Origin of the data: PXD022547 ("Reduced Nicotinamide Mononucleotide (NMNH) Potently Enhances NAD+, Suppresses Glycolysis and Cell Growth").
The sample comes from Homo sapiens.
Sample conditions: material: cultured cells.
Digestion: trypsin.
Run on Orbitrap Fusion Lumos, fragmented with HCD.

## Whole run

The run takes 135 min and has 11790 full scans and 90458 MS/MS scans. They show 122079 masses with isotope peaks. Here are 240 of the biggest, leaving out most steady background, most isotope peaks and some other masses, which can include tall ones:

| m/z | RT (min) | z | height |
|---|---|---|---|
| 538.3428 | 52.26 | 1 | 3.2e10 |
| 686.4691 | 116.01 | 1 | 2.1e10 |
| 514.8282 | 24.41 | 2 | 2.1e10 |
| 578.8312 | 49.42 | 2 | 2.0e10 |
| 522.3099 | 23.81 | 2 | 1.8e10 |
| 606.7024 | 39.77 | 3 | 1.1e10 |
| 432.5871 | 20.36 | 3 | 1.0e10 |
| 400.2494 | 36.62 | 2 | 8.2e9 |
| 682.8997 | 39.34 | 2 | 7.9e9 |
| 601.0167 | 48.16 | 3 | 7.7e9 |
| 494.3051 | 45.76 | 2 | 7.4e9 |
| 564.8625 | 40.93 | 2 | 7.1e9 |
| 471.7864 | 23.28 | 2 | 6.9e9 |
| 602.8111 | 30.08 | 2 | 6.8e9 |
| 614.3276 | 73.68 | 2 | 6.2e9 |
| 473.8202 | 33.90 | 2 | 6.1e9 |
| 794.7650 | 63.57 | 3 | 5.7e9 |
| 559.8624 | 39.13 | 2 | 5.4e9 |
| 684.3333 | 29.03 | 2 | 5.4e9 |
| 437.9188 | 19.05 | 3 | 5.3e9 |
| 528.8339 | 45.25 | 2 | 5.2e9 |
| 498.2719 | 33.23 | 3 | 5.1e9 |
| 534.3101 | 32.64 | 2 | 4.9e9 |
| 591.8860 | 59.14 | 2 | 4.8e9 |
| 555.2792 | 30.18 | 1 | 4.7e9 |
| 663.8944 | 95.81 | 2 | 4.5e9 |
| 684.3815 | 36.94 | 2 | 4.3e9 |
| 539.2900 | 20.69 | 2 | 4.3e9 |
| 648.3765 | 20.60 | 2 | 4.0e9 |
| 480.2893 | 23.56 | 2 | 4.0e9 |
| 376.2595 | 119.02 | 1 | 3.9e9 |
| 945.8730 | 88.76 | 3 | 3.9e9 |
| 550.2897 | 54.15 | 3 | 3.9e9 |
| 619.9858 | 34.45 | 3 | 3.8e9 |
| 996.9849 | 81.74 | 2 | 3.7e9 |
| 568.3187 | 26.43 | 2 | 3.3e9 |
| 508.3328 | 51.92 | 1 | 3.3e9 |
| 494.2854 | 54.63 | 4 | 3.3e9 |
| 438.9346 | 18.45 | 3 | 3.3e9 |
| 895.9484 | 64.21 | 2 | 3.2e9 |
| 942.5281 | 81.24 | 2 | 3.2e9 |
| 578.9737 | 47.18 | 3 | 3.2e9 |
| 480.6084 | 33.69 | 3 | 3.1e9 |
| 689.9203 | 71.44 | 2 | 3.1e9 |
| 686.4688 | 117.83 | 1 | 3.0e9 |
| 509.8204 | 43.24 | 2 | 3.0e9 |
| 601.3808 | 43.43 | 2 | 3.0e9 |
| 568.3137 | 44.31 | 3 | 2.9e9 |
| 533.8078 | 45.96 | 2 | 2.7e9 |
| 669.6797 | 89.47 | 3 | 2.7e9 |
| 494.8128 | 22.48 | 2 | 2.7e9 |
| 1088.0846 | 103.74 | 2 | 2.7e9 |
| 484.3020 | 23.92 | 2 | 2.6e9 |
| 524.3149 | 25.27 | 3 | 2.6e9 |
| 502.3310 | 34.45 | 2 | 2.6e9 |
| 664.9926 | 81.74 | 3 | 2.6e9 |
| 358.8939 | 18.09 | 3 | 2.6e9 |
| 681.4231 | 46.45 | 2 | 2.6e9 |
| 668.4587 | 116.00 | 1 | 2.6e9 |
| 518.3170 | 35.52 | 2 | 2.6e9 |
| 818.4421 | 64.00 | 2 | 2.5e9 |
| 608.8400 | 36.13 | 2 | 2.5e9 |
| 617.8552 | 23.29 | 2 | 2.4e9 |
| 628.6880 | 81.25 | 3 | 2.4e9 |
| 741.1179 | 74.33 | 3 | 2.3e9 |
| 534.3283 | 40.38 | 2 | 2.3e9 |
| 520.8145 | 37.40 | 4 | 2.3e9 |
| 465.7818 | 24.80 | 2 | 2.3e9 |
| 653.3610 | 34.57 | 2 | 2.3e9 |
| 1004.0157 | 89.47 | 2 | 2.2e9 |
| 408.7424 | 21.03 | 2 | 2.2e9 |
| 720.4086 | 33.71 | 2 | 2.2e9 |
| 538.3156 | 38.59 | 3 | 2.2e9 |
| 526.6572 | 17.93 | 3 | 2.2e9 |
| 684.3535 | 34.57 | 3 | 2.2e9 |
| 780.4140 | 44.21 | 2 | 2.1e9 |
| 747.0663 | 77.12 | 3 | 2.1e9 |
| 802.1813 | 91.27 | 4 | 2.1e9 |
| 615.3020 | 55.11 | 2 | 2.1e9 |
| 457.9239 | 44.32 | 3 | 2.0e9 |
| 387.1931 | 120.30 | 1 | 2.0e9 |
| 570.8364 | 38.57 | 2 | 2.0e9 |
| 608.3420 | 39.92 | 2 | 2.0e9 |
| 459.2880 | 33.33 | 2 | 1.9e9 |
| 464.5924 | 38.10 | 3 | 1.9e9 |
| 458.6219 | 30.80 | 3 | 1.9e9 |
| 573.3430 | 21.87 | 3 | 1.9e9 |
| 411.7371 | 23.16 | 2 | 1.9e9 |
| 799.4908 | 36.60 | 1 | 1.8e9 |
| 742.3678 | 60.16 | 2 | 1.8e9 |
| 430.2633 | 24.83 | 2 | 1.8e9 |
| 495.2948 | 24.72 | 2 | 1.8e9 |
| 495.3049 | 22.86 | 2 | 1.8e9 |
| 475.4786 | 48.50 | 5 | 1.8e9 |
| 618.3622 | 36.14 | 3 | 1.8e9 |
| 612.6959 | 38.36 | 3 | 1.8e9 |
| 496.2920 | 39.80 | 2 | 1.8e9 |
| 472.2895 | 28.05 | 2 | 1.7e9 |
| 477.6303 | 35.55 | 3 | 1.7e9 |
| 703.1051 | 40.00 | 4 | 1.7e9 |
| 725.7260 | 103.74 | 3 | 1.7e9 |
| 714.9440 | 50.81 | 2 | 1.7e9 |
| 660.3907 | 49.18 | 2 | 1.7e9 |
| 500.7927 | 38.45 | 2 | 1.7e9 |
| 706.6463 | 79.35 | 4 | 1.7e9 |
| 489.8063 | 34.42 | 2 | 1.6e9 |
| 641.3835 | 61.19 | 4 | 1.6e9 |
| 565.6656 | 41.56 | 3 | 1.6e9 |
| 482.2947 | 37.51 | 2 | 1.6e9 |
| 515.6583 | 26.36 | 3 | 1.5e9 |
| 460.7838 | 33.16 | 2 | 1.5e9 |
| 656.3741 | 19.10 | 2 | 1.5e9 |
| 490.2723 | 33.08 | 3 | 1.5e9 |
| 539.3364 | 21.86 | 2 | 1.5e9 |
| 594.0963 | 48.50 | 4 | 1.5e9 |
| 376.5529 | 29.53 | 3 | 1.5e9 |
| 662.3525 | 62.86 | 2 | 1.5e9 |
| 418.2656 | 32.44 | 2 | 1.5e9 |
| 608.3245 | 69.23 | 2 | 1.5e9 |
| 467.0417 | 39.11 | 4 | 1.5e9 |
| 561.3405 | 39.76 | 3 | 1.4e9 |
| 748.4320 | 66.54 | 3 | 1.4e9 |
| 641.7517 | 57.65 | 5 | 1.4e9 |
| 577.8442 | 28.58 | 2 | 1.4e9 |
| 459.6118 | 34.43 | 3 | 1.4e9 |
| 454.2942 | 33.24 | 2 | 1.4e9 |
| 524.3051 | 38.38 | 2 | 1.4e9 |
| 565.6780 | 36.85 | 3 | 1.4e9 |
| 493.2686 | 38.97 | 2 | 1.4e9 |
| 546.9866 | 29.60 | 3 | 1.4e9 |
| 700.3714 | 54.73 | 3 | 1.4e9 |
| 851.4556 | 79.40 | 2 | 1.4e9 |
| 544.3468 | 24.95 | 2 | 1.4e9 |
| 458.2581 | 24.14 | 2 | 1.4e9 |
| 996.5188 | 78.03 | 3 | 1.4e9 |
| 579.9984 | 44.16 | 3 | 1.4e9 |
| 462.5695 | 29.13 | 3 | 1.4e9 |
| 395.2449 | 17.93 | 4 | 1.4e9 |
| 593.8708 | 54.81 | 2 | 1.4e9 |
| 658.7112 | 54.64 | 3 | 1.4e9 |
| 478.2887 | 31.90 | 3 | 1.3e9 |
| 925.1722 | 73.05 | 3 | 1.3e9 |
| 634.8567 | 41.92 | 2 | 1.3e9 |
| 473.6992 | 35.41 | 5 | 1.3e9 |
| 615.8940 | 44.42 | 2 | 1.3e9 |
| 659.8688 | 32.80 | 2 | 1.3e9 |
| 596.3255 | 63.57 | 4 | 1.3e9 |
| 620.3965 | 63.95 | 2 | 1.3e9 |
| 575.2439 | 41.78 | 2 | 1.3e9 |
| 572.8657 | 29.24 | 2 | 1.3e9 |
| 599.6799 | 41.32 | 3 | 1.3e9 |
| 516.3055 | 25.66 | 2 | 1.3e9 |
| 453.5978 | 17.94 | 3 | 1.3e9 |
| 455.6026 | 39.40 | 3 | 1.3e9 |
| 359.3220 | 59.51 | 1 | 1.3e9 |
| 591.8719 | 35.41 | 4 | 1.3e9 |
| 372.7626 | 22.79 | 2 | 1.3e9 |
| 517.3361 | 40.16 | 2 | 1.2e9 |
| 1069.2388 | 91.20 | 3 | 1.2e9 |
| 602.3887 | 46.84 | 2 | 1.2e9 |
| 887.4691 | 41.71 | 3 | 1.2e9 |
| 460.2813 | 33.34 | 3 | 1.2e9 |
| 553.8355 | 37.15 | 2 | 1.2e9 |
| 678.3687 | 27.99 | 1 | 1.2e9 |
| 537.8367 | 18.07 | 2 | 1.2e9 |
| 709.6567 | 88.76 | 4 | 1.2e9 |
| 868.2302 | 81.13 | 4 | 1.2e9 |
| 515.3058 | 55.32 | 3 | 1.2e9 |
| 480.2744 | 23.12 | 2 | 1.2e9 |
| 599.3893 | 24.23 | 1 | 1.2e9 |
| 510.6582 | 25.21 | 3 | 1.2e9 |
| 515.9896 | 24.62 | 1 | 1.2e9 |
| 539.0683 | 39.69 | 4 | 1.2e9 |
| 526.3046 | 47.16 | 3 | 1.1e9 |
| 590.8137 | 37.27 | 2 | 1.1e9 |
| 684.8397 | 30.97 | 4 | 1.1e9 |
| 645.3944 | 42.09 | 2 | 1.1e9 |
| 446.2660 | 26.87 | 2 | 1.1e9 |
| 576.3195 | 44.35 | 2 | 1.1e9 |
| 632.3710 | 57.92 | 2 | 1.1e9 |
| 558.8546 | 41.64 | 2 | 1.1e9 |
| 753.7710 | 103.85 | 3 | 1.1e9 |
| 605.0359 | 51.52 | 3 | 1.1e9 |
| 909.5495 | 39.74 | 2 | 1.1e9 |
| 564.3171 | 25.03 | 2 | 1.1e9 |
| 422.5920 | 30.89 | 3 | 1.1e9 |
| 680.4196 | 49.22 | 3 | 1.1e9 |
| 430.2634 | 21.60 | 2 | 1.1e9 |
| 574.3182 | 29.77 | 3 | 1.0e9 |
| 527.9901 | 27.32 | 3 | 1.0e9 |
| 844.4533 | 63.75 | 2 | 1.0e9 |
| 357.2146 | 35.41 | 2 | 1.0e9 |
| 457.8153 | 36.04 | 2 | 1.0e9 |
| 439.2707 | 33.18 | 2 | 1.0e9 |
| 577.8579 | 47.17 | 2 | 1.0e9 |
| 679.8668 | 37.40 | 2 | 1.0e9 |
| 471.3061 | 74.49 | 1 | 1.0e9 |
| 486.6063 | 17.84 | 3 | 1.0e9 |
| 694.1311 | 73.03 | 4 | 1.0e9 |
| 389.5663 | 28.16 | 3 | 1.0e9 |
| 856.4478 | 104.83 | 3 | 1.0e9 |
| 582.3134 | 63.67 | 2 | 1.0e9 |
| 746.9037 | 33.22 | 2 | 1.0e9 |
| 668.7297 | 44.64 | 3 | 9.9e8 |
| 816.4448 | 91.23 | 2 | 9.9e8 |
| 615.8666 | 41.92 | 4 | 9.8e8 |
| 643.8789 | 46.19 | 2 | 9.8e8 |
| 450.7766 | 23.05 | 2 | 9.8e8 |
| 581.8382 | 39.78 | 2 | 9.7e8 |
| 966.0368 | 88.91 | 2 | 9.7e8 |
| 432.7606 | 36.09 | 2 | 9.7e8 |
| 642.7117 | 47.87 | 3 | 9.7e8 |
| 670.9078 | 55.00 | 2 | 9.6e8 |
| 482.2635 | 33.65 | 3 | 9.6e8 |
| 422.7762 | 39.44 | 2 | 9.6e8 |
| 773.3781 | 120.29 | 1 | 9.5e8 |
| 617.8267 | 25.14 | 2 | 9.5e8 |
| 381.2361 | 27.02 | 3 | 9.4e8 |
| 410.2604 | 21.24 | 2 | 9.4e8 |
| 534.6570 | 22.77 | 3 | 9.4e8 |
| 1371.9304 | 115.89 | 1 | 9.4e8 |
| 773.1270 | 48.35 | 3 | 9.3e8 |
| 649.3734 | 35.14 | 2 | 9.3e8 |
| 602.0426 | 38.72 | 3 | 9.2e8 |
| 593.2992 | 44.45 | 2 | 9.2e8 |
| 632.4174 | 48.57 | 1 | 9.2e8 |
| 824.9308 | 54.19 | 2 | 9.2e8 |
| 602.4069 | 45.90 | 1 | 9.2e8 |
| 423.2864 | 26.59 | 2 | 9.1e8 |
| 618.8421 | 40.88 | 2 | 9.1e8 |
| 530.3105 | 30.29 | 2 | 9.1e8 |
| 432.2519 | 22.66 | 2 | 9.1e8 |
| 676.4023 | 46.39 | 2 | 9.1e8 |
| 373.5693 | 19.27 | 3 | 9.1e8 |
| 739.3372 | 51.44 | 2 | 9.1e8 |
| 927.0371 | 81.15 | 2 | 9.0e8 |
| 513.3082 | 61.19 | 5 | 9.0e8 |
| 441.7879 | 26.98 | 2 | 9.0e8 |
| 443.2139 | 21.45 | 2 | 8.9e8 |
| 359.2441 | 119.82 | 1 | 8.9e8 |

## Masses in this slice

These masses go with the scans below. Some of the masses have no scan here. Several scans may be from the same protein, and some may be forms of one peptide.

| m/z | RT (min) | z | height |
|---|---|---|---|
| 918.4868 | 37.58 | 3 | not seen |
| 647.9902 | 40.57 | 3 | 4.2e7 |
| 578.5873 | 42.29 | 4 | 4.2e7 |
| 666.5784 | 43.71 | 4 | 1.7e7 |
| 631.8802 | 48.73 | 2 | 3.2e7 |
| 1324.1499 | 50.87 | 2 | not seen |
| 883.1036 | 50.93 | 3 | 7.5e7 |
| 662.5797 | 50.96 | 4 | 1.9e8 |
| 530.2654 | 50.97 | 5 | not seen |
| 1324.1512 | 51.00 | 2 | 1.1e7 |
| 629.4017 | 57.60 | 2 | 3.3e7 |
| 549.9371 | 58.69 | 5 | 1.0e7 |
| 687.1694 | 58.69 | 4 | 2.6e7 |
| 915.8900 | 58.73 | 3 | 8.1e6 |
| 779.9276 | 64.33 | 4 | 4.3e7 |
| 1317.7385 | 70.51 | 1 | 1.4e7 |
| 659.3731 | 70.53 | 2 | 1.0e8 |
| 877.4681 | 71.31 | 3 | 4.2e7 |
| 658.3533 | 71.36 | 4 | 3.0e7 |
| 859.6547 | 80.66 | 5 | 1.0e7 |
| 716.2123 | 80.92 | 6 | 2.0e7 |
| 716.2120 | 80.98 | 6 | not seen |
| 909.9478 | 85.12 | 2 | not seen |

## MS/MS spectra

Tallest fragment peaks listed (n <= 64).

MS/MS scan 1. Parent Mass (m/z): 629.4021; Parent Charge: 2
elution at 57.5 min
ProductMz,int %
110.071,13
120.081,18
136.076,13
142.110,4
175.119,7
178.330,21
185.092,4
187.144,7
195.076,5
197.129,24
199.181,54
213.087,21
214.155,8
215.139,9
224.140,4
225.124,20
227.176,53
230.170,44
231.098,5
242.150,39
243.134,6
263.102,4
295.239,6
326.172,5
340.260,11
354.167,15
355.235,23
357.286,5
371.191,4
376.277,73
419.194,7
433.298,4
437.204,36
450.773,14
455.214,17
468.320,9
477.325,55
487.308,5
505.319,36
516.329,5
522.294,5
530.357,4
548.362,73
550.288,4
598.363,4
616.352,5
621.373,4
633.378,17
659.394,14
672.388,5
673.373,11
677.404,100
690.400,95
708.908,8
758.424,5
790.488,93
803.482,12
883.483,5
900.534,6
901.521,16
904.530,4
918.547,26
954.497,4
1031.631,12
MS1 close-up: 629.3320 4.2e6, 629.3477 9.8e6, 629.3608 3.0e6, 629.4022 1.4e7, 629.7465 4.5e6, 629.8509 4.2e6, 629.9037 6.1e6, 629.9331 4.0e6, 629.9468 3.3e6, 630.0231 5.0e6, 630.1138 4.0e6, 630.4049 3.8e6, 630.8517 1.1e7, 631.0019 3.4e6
Call: LLLQLEATK(tmt)
ID confidence: very high, 99%
Lower-ranked matches: n/a
Peak assignments: 199.181 a2, 214.155 internal LQ-CO, 215.139 internal LE-CO, 225.124 internal LE-H2O, 227.176 b2, 230.170 whole tag, 242.150 internal LQ, 243.134 internal LE, 340.260 b3, 355.235 internal LLQ, 371.191 internal QLE, 376.277 y1, 450.773 y6-H2O(2+), 468.320 b4, 477.325 y2, 530.357 y3-H2O, 548.362 y3, 659.394 y4-H2O, 677.404 y4, 790.488 y5, 900.534 y6-H2O, 901.521 y6-NH3, 918.547 y6, 1031.631 y7

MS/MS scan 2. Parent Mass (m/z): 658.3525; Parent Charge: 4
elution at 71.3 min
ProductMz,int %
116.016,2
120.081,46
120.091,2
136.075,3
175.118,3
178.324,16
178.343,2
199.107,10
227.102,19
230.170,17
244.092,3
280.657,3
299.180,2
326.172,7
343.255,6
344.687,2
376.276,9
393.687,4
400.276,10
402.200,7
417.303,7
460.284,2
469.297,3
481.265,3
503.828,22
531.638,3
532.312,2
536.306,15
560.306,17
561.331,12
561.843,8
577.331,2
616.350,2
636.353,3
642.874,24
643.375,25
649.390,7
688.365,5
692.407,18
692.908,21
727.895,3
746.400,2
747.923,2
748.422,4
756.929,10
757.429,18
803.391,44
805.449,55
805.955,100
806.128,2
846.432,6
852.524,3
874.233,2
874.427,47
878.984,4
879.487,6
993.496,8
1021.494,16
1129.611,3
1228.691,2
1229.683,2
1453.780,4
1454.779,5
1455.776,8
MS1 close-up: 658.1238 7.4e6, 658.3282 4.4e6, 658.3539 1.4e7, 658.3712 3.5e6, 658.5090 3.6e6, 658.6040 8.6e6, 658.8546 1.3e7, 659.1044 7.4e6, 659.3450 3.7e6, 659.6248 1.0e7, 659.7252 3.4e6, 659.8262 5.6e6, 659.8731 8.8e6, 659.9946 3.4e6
Call: (tmt)-LGC(cam)QDAFPEVYDK(tmt)IC(cam)K(tmt)
ID confidence: very high, 99%
Lower-ranked matches: n/a
Peak assignments: 120.081 imm. F, 136.075 imm. Y, 199.107 internal PE-CO, 227.102 internal PE, 230.170 whole tag, 244.092 internal QD, 326.172 internal PEV, 343.255 b1, 376.276 y1, 400.276 b2, 503.828 y4(2+), 532.312 a3, 536.306 y2, 560.306 b3, 636.353 internal YDK(tmt), 642.874 y6(2+), 643.375 y6(2+)+i, 649.390 y3, 688.365 b4, 692.407 y7(2+), 692.908 y7(2+)+i, 747.923 y8-H2O(2+), 748.422 y8-NH3(2+), 756.929 y8(2+), 757.429 y8(2+)+i, 803.391 b5, 805.449 y9(2+), 805.955 y9(2+)+i, 846.432 a6, 874.427 b6, 878.984 y10(2+), 879.487 y10(2+)+i, 993.496 a7, 1021.494 b7

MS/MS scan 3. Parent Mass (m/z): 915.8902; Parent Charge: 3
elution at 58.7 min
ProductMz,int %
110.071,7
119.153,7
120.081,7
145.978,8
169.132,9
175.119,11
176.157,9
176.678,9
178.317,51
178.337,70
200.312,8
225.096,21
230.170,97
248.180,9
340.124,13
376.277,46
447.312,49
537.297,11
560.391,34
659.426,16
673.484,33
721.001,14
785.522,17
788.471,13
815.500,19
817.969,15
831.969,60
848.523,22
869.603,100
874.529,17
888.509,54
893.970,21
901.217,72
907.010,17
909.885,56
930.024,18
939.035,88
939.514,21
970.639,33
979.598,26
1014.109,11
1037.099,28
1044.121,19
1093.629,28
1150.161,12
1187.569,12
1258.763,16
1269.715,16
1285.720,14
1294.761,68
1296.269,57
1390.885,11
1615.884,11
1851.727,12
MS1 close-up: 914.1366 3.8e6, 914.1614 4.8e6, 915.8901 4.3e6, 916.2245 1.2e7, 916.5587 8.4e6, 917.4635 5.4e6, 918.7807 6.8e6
Call: TTVK(tmt)ESATEEK(tmt)LTPVLLAK(tmt)
ID confidence: very high, 99%
Lower-ranked matches: n/a
Peak assignments: 230.170 whole tag, 376.277 y1, 447.312 y2, 560.391 y3, 659.426 b4, 673.484 y4, 721.001 y9(2+), 785.522 y10(2+), 788.471 b5, 815.500 y16(3+), 831.969 b11(2+), 848.523 y17(3+), 869.603 y6, 888.509 b12(2+), 909.885 p-H2O(3+), 930.024 b13-H2O(2+), 939.035 b13(2+), 970.639 y7, 979.598 y14(2+), 1037.099 b15(2+), 1044.121 y15(2+), 1093.629 b16(2+), 1150.161 b17(2+)

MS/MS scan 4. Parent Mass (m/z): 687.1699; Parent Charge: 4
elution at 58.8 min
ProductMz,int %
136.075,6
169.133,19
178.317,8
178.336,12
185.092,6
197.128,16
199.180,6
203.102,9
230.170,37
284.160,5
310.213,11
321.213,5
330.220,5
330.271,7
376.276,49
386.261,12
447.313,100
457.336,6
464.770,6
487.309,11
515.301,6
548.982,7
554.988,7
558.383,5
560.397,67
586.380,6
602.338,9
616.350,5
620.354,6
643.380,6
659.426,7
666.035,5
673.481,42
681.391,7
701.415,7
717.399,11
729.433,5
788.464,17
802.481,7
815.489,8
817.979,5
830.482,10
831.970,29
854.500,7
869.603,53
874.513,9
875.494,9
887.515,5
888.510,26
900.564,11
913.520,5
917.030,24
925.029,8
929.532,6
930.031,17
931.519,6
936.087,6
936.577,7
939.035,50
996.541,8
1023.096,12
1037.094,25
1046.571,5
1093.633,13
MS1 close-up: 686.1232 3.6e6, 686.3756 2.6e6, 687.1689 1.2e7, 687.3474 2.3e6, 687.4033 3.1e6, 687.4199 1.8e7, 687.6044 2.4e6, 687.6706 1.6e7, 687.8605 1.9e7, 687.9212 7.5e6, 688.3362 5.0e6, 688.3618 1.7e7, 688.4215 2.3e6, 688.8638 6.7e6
The same neutral mass as scan 3, in a different charge state and at about the same time. Recurring here: scan 3's b13(2+), b15(2+), b16(2+), y1, y2, y3, y4 and y6.
Call: TTVK(tmt)ESATEEK(tmt)LTPVLLAK(tmt)
ID confidence: very high, 99%
Lower-ranked matches: n/a
Peak assignments: 169.133 internal PV-CO, 185.092 b2-H2O, 197.128 internal PV, 203.102 b2, 230.170 whole tag, 284.160 b3-H2O, 310.213 internal PVL, 321.213 b4-H2O(2+), 330.220 b4(2+), 376.276 y1, 447.313 y2, 457.336 internal VK(tmt), 464.770 b7-H2O(2+), 487.309 internal K(tmt)E, 554.988 b11(3+), 558.383 internal TVK(tmt), 560.397 y3, 586.380 internal VK(tmt)E, 616.350 internal EEK(tmt), 659.426 b4, 673.481 y4, 717.399 internal TEEK(tmt), 729.433 b16(3+), 788.464 b5, 831.970 b11(2+), 869.603 y6, 875.494 b6, 888.510 b12(2+), 900.564 y12(2+), 930.031 b13-H2O(2+), 936.087 y13(2+), 939.035 b13(2+), 1037.094 b15(2+), 1093.633 b16(2+)

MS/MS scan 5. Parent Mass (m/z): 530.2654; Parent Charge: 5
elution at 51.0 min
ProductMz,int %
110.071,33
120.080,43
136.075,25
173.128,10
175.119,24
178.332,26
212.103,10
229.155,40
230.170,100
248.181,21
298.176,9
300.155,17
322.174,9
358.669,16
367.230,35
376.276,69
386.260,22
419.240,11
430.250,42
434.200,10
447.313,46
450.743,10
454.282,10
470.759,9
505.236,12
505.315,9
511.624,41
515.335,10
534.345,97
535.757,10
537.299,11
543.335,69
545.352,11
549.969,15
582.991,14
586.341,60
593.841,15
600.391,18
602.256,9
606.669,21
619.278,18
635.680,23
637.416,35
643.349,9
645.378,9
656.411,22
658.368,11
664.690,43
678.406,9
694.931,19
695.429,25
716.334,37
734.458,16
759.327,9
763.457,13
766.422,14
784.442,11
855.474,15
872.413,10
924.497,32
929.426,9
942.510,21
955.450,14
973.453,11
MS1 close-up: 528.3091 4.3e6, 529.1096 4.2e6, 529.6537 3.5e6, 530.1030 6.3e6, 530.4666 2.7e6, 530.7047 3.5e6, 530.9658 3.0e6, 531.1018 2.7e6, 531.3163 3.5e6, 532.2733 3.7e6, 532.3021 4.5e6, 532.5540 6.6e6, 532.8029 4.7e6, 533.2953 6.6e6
Call: IC(cam)ANHYITPMMELK(tmt)PNAGSDR
ID confidence: very high, 99%
Lower-ranked matches: n/a
Peak assignments: 110.071 imm. H, 136.075 imm. Y, 175.119 y1, 230.170 whole tag, 358.669 y7(2+), 434.200 y4, 505.236 y5, 535.757 b9(2+), 537.299 y8(2+), 593.841 y9(2+), 602.256 y6-NH3, 619.278 y6, 658.368 y10(2+), 716.334 y7, 759.327 b6, 872.413 b7, 955.450 b8-H2O, 973.453 b8

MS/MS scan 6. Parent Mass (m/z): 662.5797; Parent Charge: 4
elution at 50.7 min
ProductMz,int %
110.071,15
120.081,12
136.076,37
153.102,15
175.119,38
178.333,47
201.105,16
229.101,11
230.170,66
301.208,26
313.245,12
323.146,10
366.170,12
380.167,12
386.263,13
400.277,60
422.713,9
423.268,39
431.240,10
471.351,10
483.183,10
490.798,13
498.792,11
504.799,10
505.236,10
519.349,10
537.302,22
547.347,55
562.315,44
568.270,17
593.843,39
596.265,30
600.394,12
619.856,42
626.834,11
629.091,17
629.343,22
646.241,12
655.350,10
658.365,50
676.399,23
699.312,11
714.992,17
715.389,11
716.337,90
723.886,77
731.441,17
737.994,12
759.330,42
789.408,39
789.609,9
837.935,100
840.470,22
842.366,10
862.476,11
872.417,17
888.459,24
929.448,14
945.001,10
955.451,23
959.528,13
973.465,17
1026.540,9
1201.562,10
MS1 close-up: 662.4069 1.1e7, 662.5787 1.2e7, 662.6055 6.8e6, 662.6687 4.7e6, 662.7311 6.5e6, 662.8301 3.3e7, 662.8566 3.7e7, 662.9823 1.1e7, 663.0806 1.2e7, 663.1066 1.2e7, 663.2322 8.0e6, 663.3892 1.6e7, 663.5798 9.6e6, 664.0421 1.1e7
Same neutral mass as scan 5, in a different charge state and at about the same time. Shared peaks include scan 5's b7, b8, y1, y5, y7, y8(2+), y9(2+) and y10(2+).
Call: IC(cam)ANHYITPMMELK(tmt)PNAGSDR
ID confidence: very high, 99%
Lower-ranked matches: n/a
Peak assignments: 110.071 imm. H, 136.076 imm. Y, 175.119 y1, 201.105 internal PM-CO, 229.101 internal PM, 230.170 whole tag, 323.146 internal ANH, 380.167 b6(2+), 471.351 internal LK(tmt), 483.183 internal C(cam)ANH, 505.236 y5, 537.302 y8(2+), 568.270 a5, 593.843 y9(2+), 596.265 b5, 600.394 internal ELK(tmt), 658.365 y10(2+), 699.312 y7-NH3, 716.337 y7, 723.886 y11(2+), 731.441 internal MELK(tmt), 759.330 b6, 789.408 y12(2+), 837.935 y13(2+), 872.417 b7, 888.459 y14(2+), 945.001 y15(2+), 955.451 b8-H2O, 959.528 internal PMMELK(tmt), 973.465 b8, 1026.540 y16(2+), 1201.562 b10

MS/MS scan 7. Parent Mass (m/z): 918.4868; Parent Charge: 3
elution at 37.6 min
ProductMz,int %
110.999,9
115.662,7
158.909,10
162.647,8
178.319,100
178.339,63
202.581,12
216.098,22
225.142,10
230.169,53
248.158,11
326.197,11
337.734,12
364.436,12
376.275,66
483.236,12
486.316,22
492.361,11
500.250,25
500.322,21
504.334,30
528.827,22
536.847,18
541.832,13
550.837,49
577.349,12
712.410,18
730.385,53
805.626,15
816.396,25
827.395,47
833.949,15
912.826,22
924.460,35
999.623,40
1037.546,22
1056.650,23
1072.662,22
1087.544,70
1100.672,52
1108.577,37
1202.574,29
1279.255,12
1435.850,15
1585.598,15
Call: (tmt)-SK(tmt)PVETPPEQN(deam)GTLTSQPNNR
ID confidence: high, 90%
Lower-ranked matches: n/a
Peak assignments: 230.169 whole tag, 337.734 b2(2+), 483.236 y4-NH3, 500.250 y4, 500.322 b5(2+), 541.832 b6-H2O(2+), 550.837 b6(2+), 712.410 b9(2+), 816.396 y7, 827.395 y15(2+), 833.949 b11(2+), 999.623 b5, 1087.544 y10, 1100.672 b6, 1202.574 y11

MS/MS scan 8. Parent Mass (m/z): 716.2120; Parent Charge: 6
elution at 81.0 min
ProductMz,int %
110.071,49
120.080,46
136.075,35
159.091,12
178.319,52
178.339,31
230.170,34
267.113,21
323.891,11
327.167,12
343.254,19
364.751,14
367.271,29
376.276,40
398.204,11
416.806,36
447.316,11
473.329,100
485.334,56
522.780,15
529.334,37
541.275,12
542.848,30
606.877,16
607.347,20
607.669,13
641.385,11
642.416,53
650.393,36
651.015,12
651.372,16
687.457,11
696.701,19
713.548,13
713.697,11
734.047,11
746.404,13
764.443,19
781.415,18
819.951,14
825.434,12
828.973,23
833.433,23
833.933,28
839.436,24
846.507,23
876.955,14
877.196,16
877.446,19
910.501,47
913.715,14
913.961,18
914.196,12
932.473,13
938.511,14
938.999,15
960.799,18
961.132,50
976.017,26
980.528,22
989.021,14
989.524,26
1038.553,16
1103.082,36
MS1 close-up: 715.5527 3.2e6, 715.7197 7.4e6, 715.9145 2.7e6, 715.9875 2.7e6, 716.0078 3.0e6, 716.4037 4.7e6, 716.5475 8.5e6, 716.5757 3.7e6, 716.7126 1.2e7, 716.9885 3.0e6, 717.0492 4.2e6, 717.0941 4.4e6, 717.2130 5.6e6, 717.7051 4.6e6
Call: (tmt)-LWLFGYDEQRQPLTVEHMYEDISQDHVK(tmt)K(tmt)
ID confidence: very high, 99%
Lower-ranked matches: n/a
Peak assignments: 110.071 imm. H, 120.080 imm. F, 136.075 imm. Y, 159.091 imm. W, 230.170 whole tag, 323.891 y4(3+), 343.254 b1, 367.271 y2(2+), 376.276 y1, 416.806 y3(2+), 485.334 y4(2+), 529.334 b2, 542.848 y5(2+), 606.877 y6(2+), 641.385 y7-H2O(2+), 642.416 b3, 650.393 y7(2+), 651.015 y12(3+), 696.701 y13(3+), 764.443 y9(2+), 781.415 b17(3+), 828.973 y10(2+), 833.433 b11(2+), 833.933 b11(2+)+i, 846.507 b5, 910.501 y11(2+), 960.799 b21(3+), 961.132 b21(3+)+i, 976.017 y12(2+), 989.021 b14(2+), 989.524 b14(2+)+i, 1038.553 b15(2+), 1103.082 b16(2+)

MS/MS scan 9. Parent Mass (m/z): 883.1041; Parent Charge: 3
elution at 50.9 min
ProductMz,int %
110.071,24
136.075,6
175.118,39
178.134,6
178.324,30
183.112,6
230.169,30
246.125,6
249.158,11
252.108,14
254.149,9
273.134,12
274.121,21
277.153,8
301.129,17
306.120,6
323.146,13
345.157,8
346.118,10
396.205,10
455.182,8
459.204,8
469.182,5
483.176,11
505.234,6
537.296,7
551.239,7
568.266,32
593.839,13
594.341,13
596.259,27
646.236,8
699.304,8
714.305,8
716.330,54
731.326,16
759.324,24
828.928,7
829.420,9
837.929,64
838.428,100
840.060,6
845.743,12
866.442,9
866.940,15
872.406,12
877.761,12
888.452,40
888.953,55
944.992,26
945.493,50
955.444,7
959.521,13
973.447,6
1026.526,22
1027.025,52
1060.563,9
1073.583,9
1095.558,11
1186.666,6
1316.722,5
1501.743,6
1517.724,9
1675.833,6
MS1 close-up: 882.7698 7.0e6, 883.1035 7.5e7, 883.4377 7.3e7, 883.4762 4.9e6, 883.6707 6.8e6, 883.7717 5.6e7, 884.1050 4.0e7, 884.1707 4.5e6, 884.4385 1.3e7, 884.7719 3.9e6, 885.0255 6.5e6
The same neutral mass as scan 5, at another charge and at about the same time. Shared peaks include scan 5's b6, b7, b8, y1, y5, y7, y8(2+) and y9(2+).
Call: IC(cam)ANHYITPMMELK(tmt)PNAGSDR
ID confidence: very high, 99%
Lower-ranked matches: n/a
Peak assignments: 110.071 imm. H, 136.075 imm. Y, 175.118 y1, 230.169 whole tag, 246.125 a2, 249.158 internal YI-CO, 252.108 internal NH, 273.134 internal HY-CO, 274.121 b2, 277.153 internal YI, 301.129 internal HY, 323.146 internal ANH, 345.157 b3, 346.118 internal C(cam)AN, 459.204 b4, 483.176 internal C(cam)ANH, 505.234 y5, 537.296 y8(2+), 568.266 a5, 593.839 y9(2+), 594.341 y9(2+)+i, 596.259 b5, 699.304 y7-NH3, 716.330 y7, 731.326 b12(2+), 759.324 b6, 828.928 y13-H2O(2+), 829.420 y13-NH3(2+), 837.929 y13(2+), 838.428 y13(2+)+i, 872.406 b7, 888.452 y14(2+), 888.953 y14(2+)+i, 944.992 y15(2+), 945.493 y15(2+)+i, 955.444 b8-H2O, 959.521 internal PMMELK(tmt), 973.447 b8, 1026.526 y16(2+), 1027.025 y16(2+)+i, 1073.583 y8, 1186.666 y9

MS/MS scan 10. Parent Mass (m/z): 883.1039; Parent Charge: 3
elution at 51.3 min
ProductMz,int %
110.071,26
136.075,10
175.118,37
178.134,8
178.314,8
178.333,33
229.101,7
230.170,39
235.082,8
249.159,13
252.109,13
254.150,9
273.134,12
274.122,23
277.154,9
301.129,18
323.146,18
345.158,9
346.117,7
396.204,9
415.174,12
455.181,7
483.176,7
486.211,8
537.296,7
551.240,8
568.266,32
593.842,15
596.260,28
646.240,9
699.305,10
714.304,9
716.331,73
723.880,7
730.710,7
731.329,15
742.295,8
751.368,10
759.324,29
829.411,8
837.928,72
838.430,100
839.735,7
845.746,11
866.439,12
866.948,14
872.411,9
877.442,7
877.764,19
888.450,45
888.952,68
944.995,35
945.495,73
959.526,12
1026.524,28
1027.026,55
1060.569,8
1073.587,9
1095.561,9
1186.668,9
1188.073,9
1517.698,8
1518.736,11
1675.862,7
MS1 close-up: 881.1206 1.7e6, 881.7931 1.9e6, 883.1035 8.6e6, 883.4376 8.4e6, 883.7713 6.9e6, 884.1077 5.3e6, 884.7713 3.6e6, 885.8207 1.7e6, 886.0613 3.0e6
Same neutral mass as scan 6, at another charge. Recurring here: scan 6's y7, y8(2+), y9(2+), y11(2+), y13(2+), y14(2+), y15(2+) and y16(2+).
Call: IC(cam)ANHYITPMMELK(tmt)PNAGSDR
ID confidence: very high, 99%
Lower-ranked matches: n/a
Peak assignments: 110.071 imm. H, 136.075 imm. Y, 175.118 y1, 229.101 internal PM, 230.170 whole tag, 249.159 internal YI-CO, 252.109 internal NH, 273.134 internal HY-CO, 274.122 b2, 277.154 internal YI, 301.129 internal HY, 323.146 internal ANH, 345.158 b3, 346.117 internal C(cam)AN, 415.174 internal NHY, 483.176 internal C(cam)ANH, 486.211 internal ANHY, 537.296 y8(2+), 568.266 a5, 593.842 y9(2+), 596.260 b5, 699.305 y7-NH3, 716.331 y7, 723.880 y11(2+), 731.329 a6, 742.295 b6-NH3, 759.324 b6, 829.411 y13-NH3(2+), 837.928 y13(2+), 838.430 y13(2+)+i, 872.411 b7, 888.450 y14(2+), 888.952 y14(2+)+i, 944.995 y15(2+), 945.495 y15(2+)+i, 959.526 internal PMMELK(tmt), 1026.524 y16(2+), 1027.026 y16(2+)+i, 1073.587 y8, 1186.668 y9

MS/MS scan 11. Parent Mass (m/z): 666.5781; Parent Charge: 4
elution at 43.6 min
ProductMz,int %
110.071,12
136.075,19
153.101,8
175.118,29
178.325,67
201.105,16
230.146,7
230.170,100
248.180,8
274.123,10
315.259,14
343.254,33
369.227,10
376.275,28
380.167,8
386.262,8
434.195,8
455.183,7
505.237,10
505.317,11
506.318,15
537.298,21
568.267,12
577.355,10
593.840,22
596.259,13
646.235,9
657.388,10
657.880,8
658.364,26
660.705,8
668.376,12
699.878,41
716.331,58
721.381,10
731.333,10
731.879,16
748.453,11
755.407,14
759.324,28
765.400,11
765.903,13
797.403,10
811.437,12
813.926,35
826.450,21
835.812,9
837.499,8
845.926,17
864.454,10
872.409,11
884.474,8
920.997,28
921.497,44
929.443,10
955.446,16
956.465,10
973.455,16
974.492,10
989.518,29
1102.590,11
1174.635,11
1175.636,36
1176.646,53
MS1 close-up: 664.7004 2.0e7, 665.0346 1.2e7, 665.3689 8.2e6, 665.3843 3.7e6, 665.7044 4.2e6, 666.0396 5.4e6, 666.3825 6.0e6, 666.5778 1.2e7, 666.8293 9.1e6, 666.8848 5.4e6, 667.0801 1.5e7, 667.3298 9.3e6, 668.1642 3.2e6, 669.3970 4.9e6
Against scan 5, the neutral mass is about 15.99 Da heavier. Shared peaks include scan 5's b8, y1, y4, y5, y7, y8(2+), y9(2+) and y10(2+).
Call: IC(cam)ANHYITPMM(ox)ELK(tmt)PNAGSDR
ID confidence: high, 95%
Lower-ranked matches: n/a
Peak assignments: 110.071 imm. H, 136.075 imm. Y, 175.118 y1, 230.170 whole tag, 274.123 b2, 380.167 b6(2+), 434.195 y4, 505.237 y5, 537.298 y8(2+), 568.267 a5, 593.840 y9(2+), 596.259 b5, 658.364 y10(2+), 699.878 y11-CH4SO(2+), 716.331 y7, 731.333 a6, 731.879 y11(2+), 759.324 b6, 765.400 y12-CH4SO(2+), 765.903 y12-CH4SO(2+)+i, 797.403 y12(2+), 813.926 y13-CH4SO(2+), 845.926 y13(2+), 872.409 b7, 955.446 b8-H2O, 973.455 b8, 974.492 b14(2+)

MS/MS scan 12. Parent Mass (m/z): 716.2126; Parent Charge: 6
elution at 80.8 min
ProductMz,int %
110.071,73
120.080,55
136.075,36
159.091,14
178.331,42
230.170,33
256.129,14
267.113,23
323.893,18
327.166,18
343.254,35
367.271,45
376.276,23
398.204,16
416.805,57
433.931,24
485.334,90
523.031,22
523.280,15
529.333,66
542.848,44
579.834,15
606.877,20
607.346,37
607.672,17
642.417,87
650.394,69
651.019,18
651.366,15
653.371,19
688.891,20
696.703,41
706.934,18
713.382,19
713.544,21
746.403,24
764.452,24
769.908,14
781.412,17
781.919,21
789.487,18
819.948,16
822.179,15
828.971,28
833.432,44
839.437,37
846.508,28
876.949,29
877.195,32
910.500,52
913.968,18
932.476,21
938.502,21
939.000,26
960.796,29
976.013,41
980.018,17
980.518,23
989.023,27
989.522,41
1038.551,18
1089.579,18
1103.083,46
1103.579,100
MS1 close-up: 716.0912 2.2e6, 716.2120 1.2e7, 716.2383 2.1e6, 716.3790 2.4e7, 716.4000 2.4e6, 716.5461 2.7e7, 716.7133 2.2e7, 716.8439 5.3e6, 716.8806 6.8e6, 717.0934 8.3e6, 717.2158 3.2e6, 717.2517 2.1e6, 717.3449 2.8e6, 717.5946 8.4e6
Same precursor as scan 8 and at about the same time. The peaks in common include that scan's y6(2+), y7(2+), y9(2+), y10(2+), y11(2+), y12(2+), y12(3+) and y13(3+).
Call: (tmt)-LWLFGYDEQRQPLTVEHMYEDISQDHVK(tmt)K(tmt)
ID confidence: very high, 99%
Lower-ranked matches: n/a
Peak assignments: 110.071 imm. H, 120.080 imm. F, 136.075 imm. Y, 159.091 imm. W, 230.170 whole tag, 323.893 y4(3+), 343.254 b1, 367.271 y2(2+), 376.276 y1, 416.805 y3(2+), 433.931 y7(3+), 485.334 y4(2+), 529.333 b2, 542.848 y5(2+), 606.877 y6(2+), 642.417 b3, 650.394 y7(2+), 651.019 y12(3+), 696.703 y13(3+), 706.934 y8(2+), 713.382 p-NH3(6+), 713.544 p-NH3(6+)+i, 764.452 y9(2+), 781.412 b17(3+), 789.487 b4, 828.971 y10(2+), 833.432 b11(2+), 846.508 b5, 910.500 y11(2+), 938.502 b13(2+), 939.000 b13(2+)+i, 960.796 b21(3+), 976.013 y12(2+), 980.018 b14-H2O(2+), 980.518 b14-NH3(2+), 989.023 b14(2+), 989.522 b14(2+)+i, 1038.551 b15(2+), 1103.083 b16(2+), 1103.579 b16(2+)+i

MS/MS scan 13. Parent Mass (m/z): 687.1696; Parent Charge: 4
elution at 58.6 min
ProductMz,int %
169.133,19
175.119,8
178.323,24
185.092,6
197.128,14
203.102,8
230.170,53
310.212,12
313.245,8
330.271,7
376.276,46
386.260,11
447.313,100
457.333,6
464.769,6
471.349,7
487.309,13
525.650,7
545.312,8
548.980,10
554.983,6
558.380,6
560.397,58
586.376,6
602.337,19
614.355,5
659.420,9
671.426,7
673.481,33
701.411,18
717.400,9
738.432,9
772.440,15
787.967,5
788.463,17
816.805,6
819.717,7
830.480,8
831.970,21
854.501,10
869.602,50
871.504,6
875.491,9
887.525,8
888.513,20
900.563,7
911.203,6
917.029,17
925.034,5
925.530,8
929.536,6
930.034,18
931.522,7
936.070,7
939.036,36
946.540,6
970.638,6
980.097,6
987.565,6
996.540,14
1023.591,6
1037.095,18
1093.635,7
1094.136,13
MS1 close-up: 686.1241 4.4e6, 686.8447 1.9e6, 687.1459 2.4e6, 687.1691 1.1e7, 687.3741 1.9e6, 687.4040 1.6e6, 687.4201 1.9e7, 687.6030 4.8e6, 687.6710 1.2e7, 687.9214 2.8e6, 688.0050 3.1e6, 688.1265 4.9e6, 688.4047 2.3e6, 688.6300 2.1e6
The same neutral mass as scan 3, in a different charge state and at about the same time. The peaks in common include that scan's b15(2+), b16(2+), y1, y2, y3, y4, y6 and y7.
Call: TTVK(tmt)ESATEEK(tmt)LTPVLLAK(tmt)
ID confidence: very high, 99%
Lower-ranked matches: n/a
Peak assignments: 169.133 internal PV-CO, 185.092 b2-H2O, 197.128 internal PV, 203.102 b2, 230.170 whole tag, 310.212 internal PVL, 376.276 y1, 447.313 y2, 457.333 internal VK(tmt), 464.769 b7-H2O(2+), 471.349 internal K(tmt)L, 487.309 internal K(tmt)E, 554.983 b11(3+), 558.380 internal TVK(tmt), 560.397 y3, 586.376 internal VK(tmt)E, 659.420 b4, 673.481 y4, 717.400 internal TEEK(tmt), 788.463 b5, 831.970 b11(2+), 869.602 y6, 875.491 b6, 888.513 b12(2+), 900.563 y12(2+), 930.034 b13-H2O(2+), 939.036 b13(2+), 946.540 b7, 970.638 y7, 987.565 b14(2+), 1037.095 b15(2+), 1093.635 b16(2+), 1094.136 b16(2+)+i

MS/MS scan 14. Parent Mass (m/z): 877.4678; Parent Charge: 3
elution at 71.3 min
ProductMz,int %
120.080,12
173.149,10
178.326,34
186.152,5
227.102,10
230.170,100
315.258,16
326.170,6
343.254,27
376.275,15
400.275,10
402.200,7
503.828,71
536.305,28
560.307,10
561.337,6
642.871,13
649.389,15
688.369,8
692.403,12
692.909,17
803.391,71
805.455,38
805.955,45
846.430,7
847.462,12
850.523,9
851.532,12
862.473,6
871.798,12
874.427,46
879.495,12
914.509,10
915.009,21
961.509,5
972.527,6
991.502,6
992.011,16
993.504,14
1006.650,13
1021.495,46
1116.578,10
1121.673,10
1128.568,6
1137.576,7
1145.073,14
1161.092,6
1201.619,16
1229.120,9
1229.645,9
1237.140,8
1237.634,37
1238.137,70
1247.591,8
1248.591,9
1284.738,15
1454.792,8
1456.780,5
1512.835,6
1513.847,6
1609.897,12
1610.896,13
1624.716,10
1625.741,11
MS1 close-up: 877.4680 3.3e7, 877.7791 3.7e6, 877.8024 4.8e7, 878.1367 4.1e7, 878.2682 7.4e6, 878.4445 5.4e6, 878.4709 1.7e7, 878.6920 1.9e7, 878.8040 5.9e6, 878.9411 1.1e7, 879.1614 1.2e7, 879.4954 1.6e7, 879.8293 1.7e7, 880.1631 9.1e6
Same neutral mass as scan 2, at another charge and at about the same time. The peaks in common include that scan's b7, y1, y2, y3, y4(2+), y6(2+), y7(2+) and y9(2+).
Call: (tmt)-LGC(cam)QDAFPEVYDK(tmt)IC(cam)K(tmt)
ID confidence: very high, 99%
Lower-ranked matches: n/a
Peak assignments: 120.080 imm. F, 227.102 internal PE, 230.170 whole tag, 315.258 a1, 326.170 internal PEV, 343.254 b1, 376.275 y1, 400.275 b2, 503.828 y4(2+), 536.305 y2, 560.307 b3, 561.337 y5(2+), 642.871 y6(2+), 649.389 y3, 688.369 b4, 692.403 y7(2+), 692.909 y7(2+)+i, 803.391 b5, 805.455 y9(2+), 805.955 y9(2+)+i, 846.430 a6, 871.798 p-NH3(3+), 874.427 b6, 914.509 y11(2+), 915.009 y11(2+)+i, 991.502 b13(2+), 993.504 a7, 1006.650 y4, 1021.495 b7, 1121.673 y5, 1247.591 b9, 1248.591 b9+i, 1284.738 y6, 1512.835 y8, 1513.847 y8+i, 1609.897 y9, 1610.896 y9+i

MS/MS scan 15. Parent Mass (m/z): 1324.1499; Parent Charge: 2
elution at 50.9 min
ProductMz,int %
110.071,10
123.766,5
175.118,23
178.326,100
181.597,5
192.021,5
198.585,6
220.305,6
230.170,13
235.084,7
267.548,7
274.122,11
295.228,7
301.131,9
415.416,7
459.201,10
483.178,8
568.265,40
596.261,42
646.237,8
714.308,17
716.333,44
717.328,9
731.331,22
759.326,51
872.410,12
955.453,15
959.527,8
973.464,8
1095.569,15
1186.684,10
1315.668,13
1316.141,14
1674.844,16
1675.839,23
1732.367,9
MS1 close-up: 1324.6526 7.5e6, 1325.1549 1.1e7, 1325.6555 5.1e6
Same neutral mass as scan 6, in a different charge state and at about the same time. Shared peaks include scan 6's b5, b6, b7, b8, y1 and y7.
Call: IC(cam)ANHYITPMMELK(tmt)PNAGSDR
ID confidence: high, 90%
Lower-ranked matches: n/a
Peak assignments: 110.071 imm. H, 175.118 y1, 230.170 whole tag, 274.122 b2, 301.131 internal HY, 459.201 b4, 483.178 internal C(cam)ANH, 568.265 a5, 596.261 b5, 716.333 y7, 731.331 b12(2+), 759.326 b6, 872.410 b7, 955.453 b8-H2O, 959.527 internal PMMELK(tmt), 973.464 b8, 1186.684 y9, 1674.844 y13, 1675.839 y13+i

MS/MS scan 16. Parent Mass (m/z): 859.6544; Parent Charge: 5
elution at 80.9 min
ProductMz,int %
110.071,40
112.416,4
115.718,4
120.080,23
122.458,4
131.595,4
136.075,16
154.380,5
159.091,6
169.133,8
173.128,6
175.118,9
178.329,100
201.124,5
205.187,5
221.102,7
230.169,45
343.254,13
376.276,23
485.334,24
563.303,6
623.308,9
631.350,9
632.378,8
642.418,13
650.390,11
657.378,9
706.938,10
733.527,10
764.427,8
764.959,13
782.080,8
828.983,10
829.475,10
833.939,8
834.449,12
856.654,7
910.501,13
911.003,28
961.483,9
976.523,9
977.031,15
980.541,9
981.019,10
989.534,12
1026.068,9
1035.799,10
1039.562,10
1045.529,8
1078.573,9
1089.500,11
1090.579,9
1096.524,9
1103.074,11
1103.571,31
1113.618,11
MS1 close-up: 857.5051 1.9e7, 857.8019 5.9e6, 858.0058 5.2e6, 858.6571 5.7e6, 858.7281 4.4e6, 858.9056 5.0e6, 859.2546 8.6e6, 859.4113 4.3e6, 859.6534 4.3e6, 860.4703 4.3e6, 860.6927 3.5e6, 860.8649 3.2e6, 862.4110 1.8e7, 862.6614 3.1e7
Call: (tmt)-LWLFGYDEQRQPLTVEHMYEDISQDHVK(tmt)K(tmt) via the M+2 peak
ID confidence: high, 85%
Lower-ranked matches: n/a
Peak assignments: 110.071 imm. H, 120.080 imm. F, 136.075 imm. Y, 159.091 imm. W, 230.169 whole tag, 343.254 b1, 376.276 y1, 485.334 y4(2+), 642.418 b3, 650.390 y7(2+), 706.938 y8(2+), 733.527 y2, 828.983 y10(2+), 910.501 y11(2+), 911.003 y11(2+)+i, 1103.074 b16(2+), 1103.571 b16(2+)+i

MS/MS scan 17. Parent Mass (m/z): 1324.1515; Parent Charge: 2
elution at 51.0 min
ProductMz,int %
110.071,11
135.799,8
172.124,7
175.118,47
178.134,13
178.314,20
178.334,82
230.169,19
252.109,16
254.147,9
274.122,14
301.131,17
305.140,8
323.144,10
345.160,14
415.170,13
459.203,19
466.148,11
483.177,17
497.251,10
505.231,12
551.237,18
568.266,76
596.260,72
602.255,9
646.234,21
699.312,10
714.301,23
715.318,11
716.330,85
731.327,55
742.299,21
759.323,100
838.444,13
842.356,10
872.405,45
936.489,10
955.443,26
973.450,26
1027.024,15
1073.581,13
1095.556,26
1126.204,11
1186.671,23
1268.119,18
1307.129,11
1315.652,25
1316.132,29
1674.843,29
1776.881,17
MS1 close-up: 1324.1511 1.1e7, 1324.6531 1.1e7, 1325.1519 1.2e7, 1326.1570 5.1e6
Same neutral mass as scan 6, in a different charge state and at about the same time. Recurring here: that scan's b5, b6, b7, b8, y1, y5 and y7.
Call: IC(cam)ANHYITPMMELK(tmt)PNAGSDR
ID confidence: very high, 99%
Lower-ranked matches: n/a
Peak assignments: 110.071 imm. H, 175.118 y1, 230.169 whole tag, 252.109 internal NH, 274.122 b2, 301.131 internal HY, 323.144 internal ANH, 345.160 b3, 415.170 internal NHY, 459.203 b4, 483.177 internal C(cam)ANH, 505.231 y5, 568.266 a5, 596.260 b5, 602.255 y6-NH3, 699.312 y7-NH3, 716.330 y7, 731.327 b12(2+), 742.299 b6-NH3, 759.323 b6, 872.405 b7, 936.489 y15-NH3(2+), 955.443 b8-H2O, 973.450 b8, 1073.581 y8, 1186.671 y9, 1315.652 p-NH3(2+), 1674.843 y13

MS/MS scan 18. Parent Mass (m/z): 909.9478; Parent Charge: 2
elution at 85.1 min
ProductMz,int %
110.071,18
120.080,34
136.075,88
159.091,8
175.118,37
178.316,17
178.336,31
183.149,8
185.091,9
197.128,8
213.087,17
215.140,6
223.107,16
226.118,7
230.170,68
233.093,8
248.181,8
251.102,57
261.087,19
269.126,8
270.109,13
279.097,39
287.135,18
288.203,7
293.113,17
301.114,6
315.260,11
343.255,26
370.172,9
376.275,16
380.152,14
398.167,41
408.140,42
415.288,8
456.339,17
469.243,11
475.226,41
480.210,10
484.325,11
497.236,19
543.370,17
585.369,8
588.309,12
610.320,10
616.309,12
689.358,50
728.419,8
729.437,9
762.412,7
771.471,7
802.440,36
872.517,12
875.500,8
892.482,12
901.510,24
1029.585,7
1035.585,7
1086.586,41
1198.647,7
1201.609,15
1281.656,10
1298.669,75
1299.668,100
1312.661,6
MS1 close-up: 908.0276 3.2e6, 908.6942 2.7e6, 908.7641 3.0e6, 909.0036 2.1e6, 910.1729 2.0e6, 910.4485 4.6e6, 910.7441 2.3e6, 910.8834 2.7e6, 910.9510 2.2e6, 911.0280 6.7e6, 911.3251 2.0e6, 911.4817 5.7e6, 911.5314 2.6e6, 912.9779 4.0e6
Call: none found

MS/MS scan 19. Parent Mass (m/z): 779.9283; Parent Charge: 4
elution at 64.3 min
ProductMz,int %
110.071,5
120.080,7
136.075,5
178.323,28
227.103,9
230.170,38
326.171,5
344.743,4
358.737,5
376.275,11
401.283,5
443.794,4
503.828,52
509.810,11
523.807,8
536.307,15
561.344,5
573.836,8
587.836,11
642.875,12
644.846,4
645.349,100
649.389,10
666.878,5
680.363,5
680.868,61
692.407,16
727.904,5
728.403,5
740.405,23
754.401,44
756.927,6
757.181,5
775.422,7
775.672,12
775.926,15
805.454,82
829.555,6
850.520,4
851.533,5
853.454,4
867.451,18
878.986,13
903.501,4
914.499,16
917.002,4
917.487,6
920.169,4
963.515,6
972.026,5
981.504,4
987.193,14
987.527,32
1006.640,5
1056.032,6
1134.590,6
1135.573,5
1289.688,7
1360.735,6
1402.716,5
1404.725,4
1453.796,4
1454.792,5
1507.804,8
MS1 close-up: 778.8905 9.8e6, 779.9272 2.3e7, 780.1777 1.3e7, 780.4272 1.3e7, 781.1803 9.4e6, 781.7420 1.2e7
Compared with scan 14, this peptide measures about 486.30 Da heavier. Shared peaks include scan 14's y3, y4, y4(2+), y5(2+), y6(2+), y7(2+), y9(2+) and y11(2+). Moved by the same mass: that scan's b1 to 829.555 (b3 here), b5 to 1289.688 (b7 here), b6 to 1360.735 (b8 here), b7 to 1507.804 (b9 here).
Call: (tmt)-EK(tmt)LGC(cam)QDAFPEVYDK(tmt)IC(cam)K(tmt)
ID confidence: very high, 99%
Lower-ranked matches: n/a
Peak assignments: 120.080 imm. F, 136.075 imm. Y, 227.103 internal PE, 230.170 whole tag, 326.171 internal PEV, 358.737 b2(2+), 376.275 y1, 443.794 b4(2+), 503.828 y4(2+), 523.807 b5(2+), 536.307 y2, 561.344 y5(2+), 587.836 b6(2+), 642.875 y6(2+), 645.349 b7(2+), 649.389 y3, 680.868 b8(2+), 692.407 y7(2+), 754.401 b9(2+), 756.927 y8(2+), 775.422 p-H2O(4+), 775.672 p-NH3(4+), 775.926 p-NH3(4+)+i, 805.454 y9(2+), 829.555 b3, 867.451 b11(2+), 878.986 y10(2+), 914.499 y11(2+), 920.169 y17(3+), 963.515 y12-NH3(2+), 972.026 y12(2+), 1006.640 y4, 1056.032 b14(2+), 1135.573 y15-H2O(2+), 1289.688 b7, 1360.735 b8, 1507.804 b9

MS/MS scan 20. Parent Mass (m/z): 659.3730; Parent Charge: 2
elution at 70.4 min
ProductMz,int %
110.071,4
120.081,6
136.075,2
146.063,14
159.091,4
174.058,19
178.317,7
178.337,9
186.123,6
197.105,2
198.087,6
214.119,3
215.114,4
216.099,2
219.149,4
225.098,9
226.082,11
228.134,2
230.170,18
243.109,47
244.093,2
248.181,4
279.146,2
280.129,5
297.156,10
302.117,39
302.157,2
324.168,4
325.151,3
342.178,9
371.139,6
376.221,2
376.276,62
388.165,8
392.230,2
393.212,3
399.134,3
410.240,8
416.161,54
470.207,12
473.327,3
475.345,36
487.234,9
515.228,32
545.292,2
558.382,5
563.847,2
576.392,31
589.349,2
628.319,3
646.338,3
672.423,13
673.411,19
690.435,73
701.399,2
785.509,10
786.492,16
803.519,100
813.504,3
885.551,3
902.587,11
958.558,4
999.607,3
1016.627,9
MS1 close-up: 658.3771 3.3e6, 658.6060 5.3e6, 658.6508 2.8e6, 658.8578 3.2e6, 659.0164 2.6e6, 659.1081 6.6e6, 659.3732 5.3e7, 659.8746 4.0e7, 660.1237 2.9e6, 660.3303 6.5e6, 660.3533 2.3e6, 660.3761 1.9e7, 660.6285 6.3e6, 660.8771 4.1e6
Call: (ac)-MQNVINTVK(tmt)
ID confidence: very high, 99%
Lower-ranked matches: n/a
Peak assignments: 146.063 a1, 174.058 b1, 186.123 internal NV-CO, 198.087 internal NT-H2O, 214.119 internal NV, 215.114 internal QN-CO, 216.099 internal NT, 228.134 internal IN, 230.170 whole tag, 243.109 internal QN, 302.117 b2, 342.178 internal QNV, 376.276 y1, 388.165 a3, 399.134 b3-NH3, 416.161 b3, 475.345 y2, 487.234 a4, 515.228 b4, 558.382 y3-H2O, 563.847 y8-H2O(2+), 576.392 y3, 628.319 b5, 672.423 y4-H2O, 673.411 y4-NH3, 690.435 y4, 785.509 y5-H2O, 786.492 y5-NH3, 803.519 y5, 902.587 y6, 999.607 y7-NH3, 1016.627 y7

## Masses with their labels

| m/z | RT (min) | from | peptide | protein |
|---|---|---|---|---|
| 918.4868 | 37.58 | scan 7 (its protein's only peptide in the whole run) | (tmt)-SK(tmt)PVETPPEQN(deam)GTLTSQPNNR | SNAP29 (rests on one peptide) |
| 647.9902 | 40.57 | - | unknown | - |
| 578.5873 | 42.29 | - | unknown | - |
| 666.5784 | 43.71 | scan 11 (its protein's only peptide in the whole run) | IC(cam)ANHYITPMM(ox)ELK(tmt)PNAGSDR | RANBP1 (rests on one peptide) |
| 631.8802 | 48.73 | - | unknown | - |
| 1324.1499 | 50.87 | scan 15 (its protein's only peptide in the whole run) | IC(cam)ANHYITPMMELK(tmt)PNAGSDR | RANBP1 (rests on one peptide) |
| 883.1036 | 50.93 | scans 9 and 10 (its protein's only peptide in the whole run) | IC(cam)ANHYITPMMELK(tmt)PNAGSDR | RANBP1 (rests on one peptide) |
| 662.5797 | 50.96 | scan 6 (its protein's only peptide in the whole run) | IC(cam)ANHYITPMMELK(tmt)PNAGSDR | RANBP1 (rests on one peptide) |
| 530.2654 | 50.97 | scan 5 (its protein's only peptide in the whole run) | IC(cam)ANHYITPMMELK(tmt)PNAGSDR | RANBP1 (rests on one peptide) |
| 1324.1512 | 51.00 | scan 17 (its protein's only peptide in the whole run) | IC(cam)ANHYITPMMELK(tmt)PNAGSDR | RANBP1 (rests on one peptide) |
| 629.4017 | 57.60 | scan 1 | LLLQLEATK(tmt) | DCTN2 |
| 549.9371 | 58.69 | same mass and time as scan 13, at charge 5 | TTVK(tmt)ESATEEK(tmt)LTPVLLAK(tmt) | DCTN2 |
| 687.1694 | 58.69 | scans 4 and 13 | TTVK(tmt)ESATEEK(tmt)LTPVLLAK(tmt) | DCTN2 |
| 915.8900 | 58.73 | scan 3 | TTVK(tmt)ESATEEK(tmt)LTPVLLAK(tmt) | DCTN2 |
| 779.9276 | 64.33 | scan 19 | (tmt)-EK(tmt)LGC(cam)QDAFPEVYDK(tmt)IC(cam)K(tmt) | DHCR24 |
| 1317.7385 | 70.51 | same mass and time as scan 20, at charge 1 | (ac)-MQNVINTVK(tmt) | ATG3 |
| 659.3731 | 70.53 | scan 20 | (ac)-MQNVINTVK(tmt) | ATG3 |
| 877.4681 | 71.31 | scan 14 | (tmt)-LGC(cam)QDAFPEVYDK(tmt)IC(cam)K(tmt) | DHCR24 |
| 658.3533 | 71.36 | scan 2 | (tmt)-LGC(cam)QDAFPEVYDK(tmt)IC(cam)K(tmt) | DHCR24 |
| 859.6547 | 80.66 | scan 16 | (tmt)-LWLFGYDEQRQPLTVEHMYEDISQDHVK(tmt)K(tmt) via the M+2 peak | ATG3 |
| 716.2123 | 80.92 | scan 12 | (tmt)-LWLFGYDEQRQPLTVEHMYEDISQDHVK(tmt)K(tmt) | ATG3 |
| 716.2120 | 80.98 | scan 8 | (tmt)-LWLFGYDEQRQPLTVEHMYEDISQDHVK(tmt)K(tmt) | ATG3 |
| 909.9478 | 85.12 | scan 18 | unknown | - |

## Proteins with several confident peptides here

- Scans 1, 3, 4 and 13: 2 peptides of Dynactin subunit 2 (DCTN2, Q13561). These scans cover residues 122-140 and 177-185 of its 401 residues.
- Scans 2, 14 and 19: 2 peptides of Delta(24)-sterol reductase (DHCR24, Q15392). These scans cover residues 495-512 of its 516 residues.
- Scans 8, 12, 16 and 20: 2 peptides of Ubiquitin-like-conjugating enzyme ATG3 (ATG3, Q9NT62). These scans cover residues 1-9 and 215-243 of its 314 residues.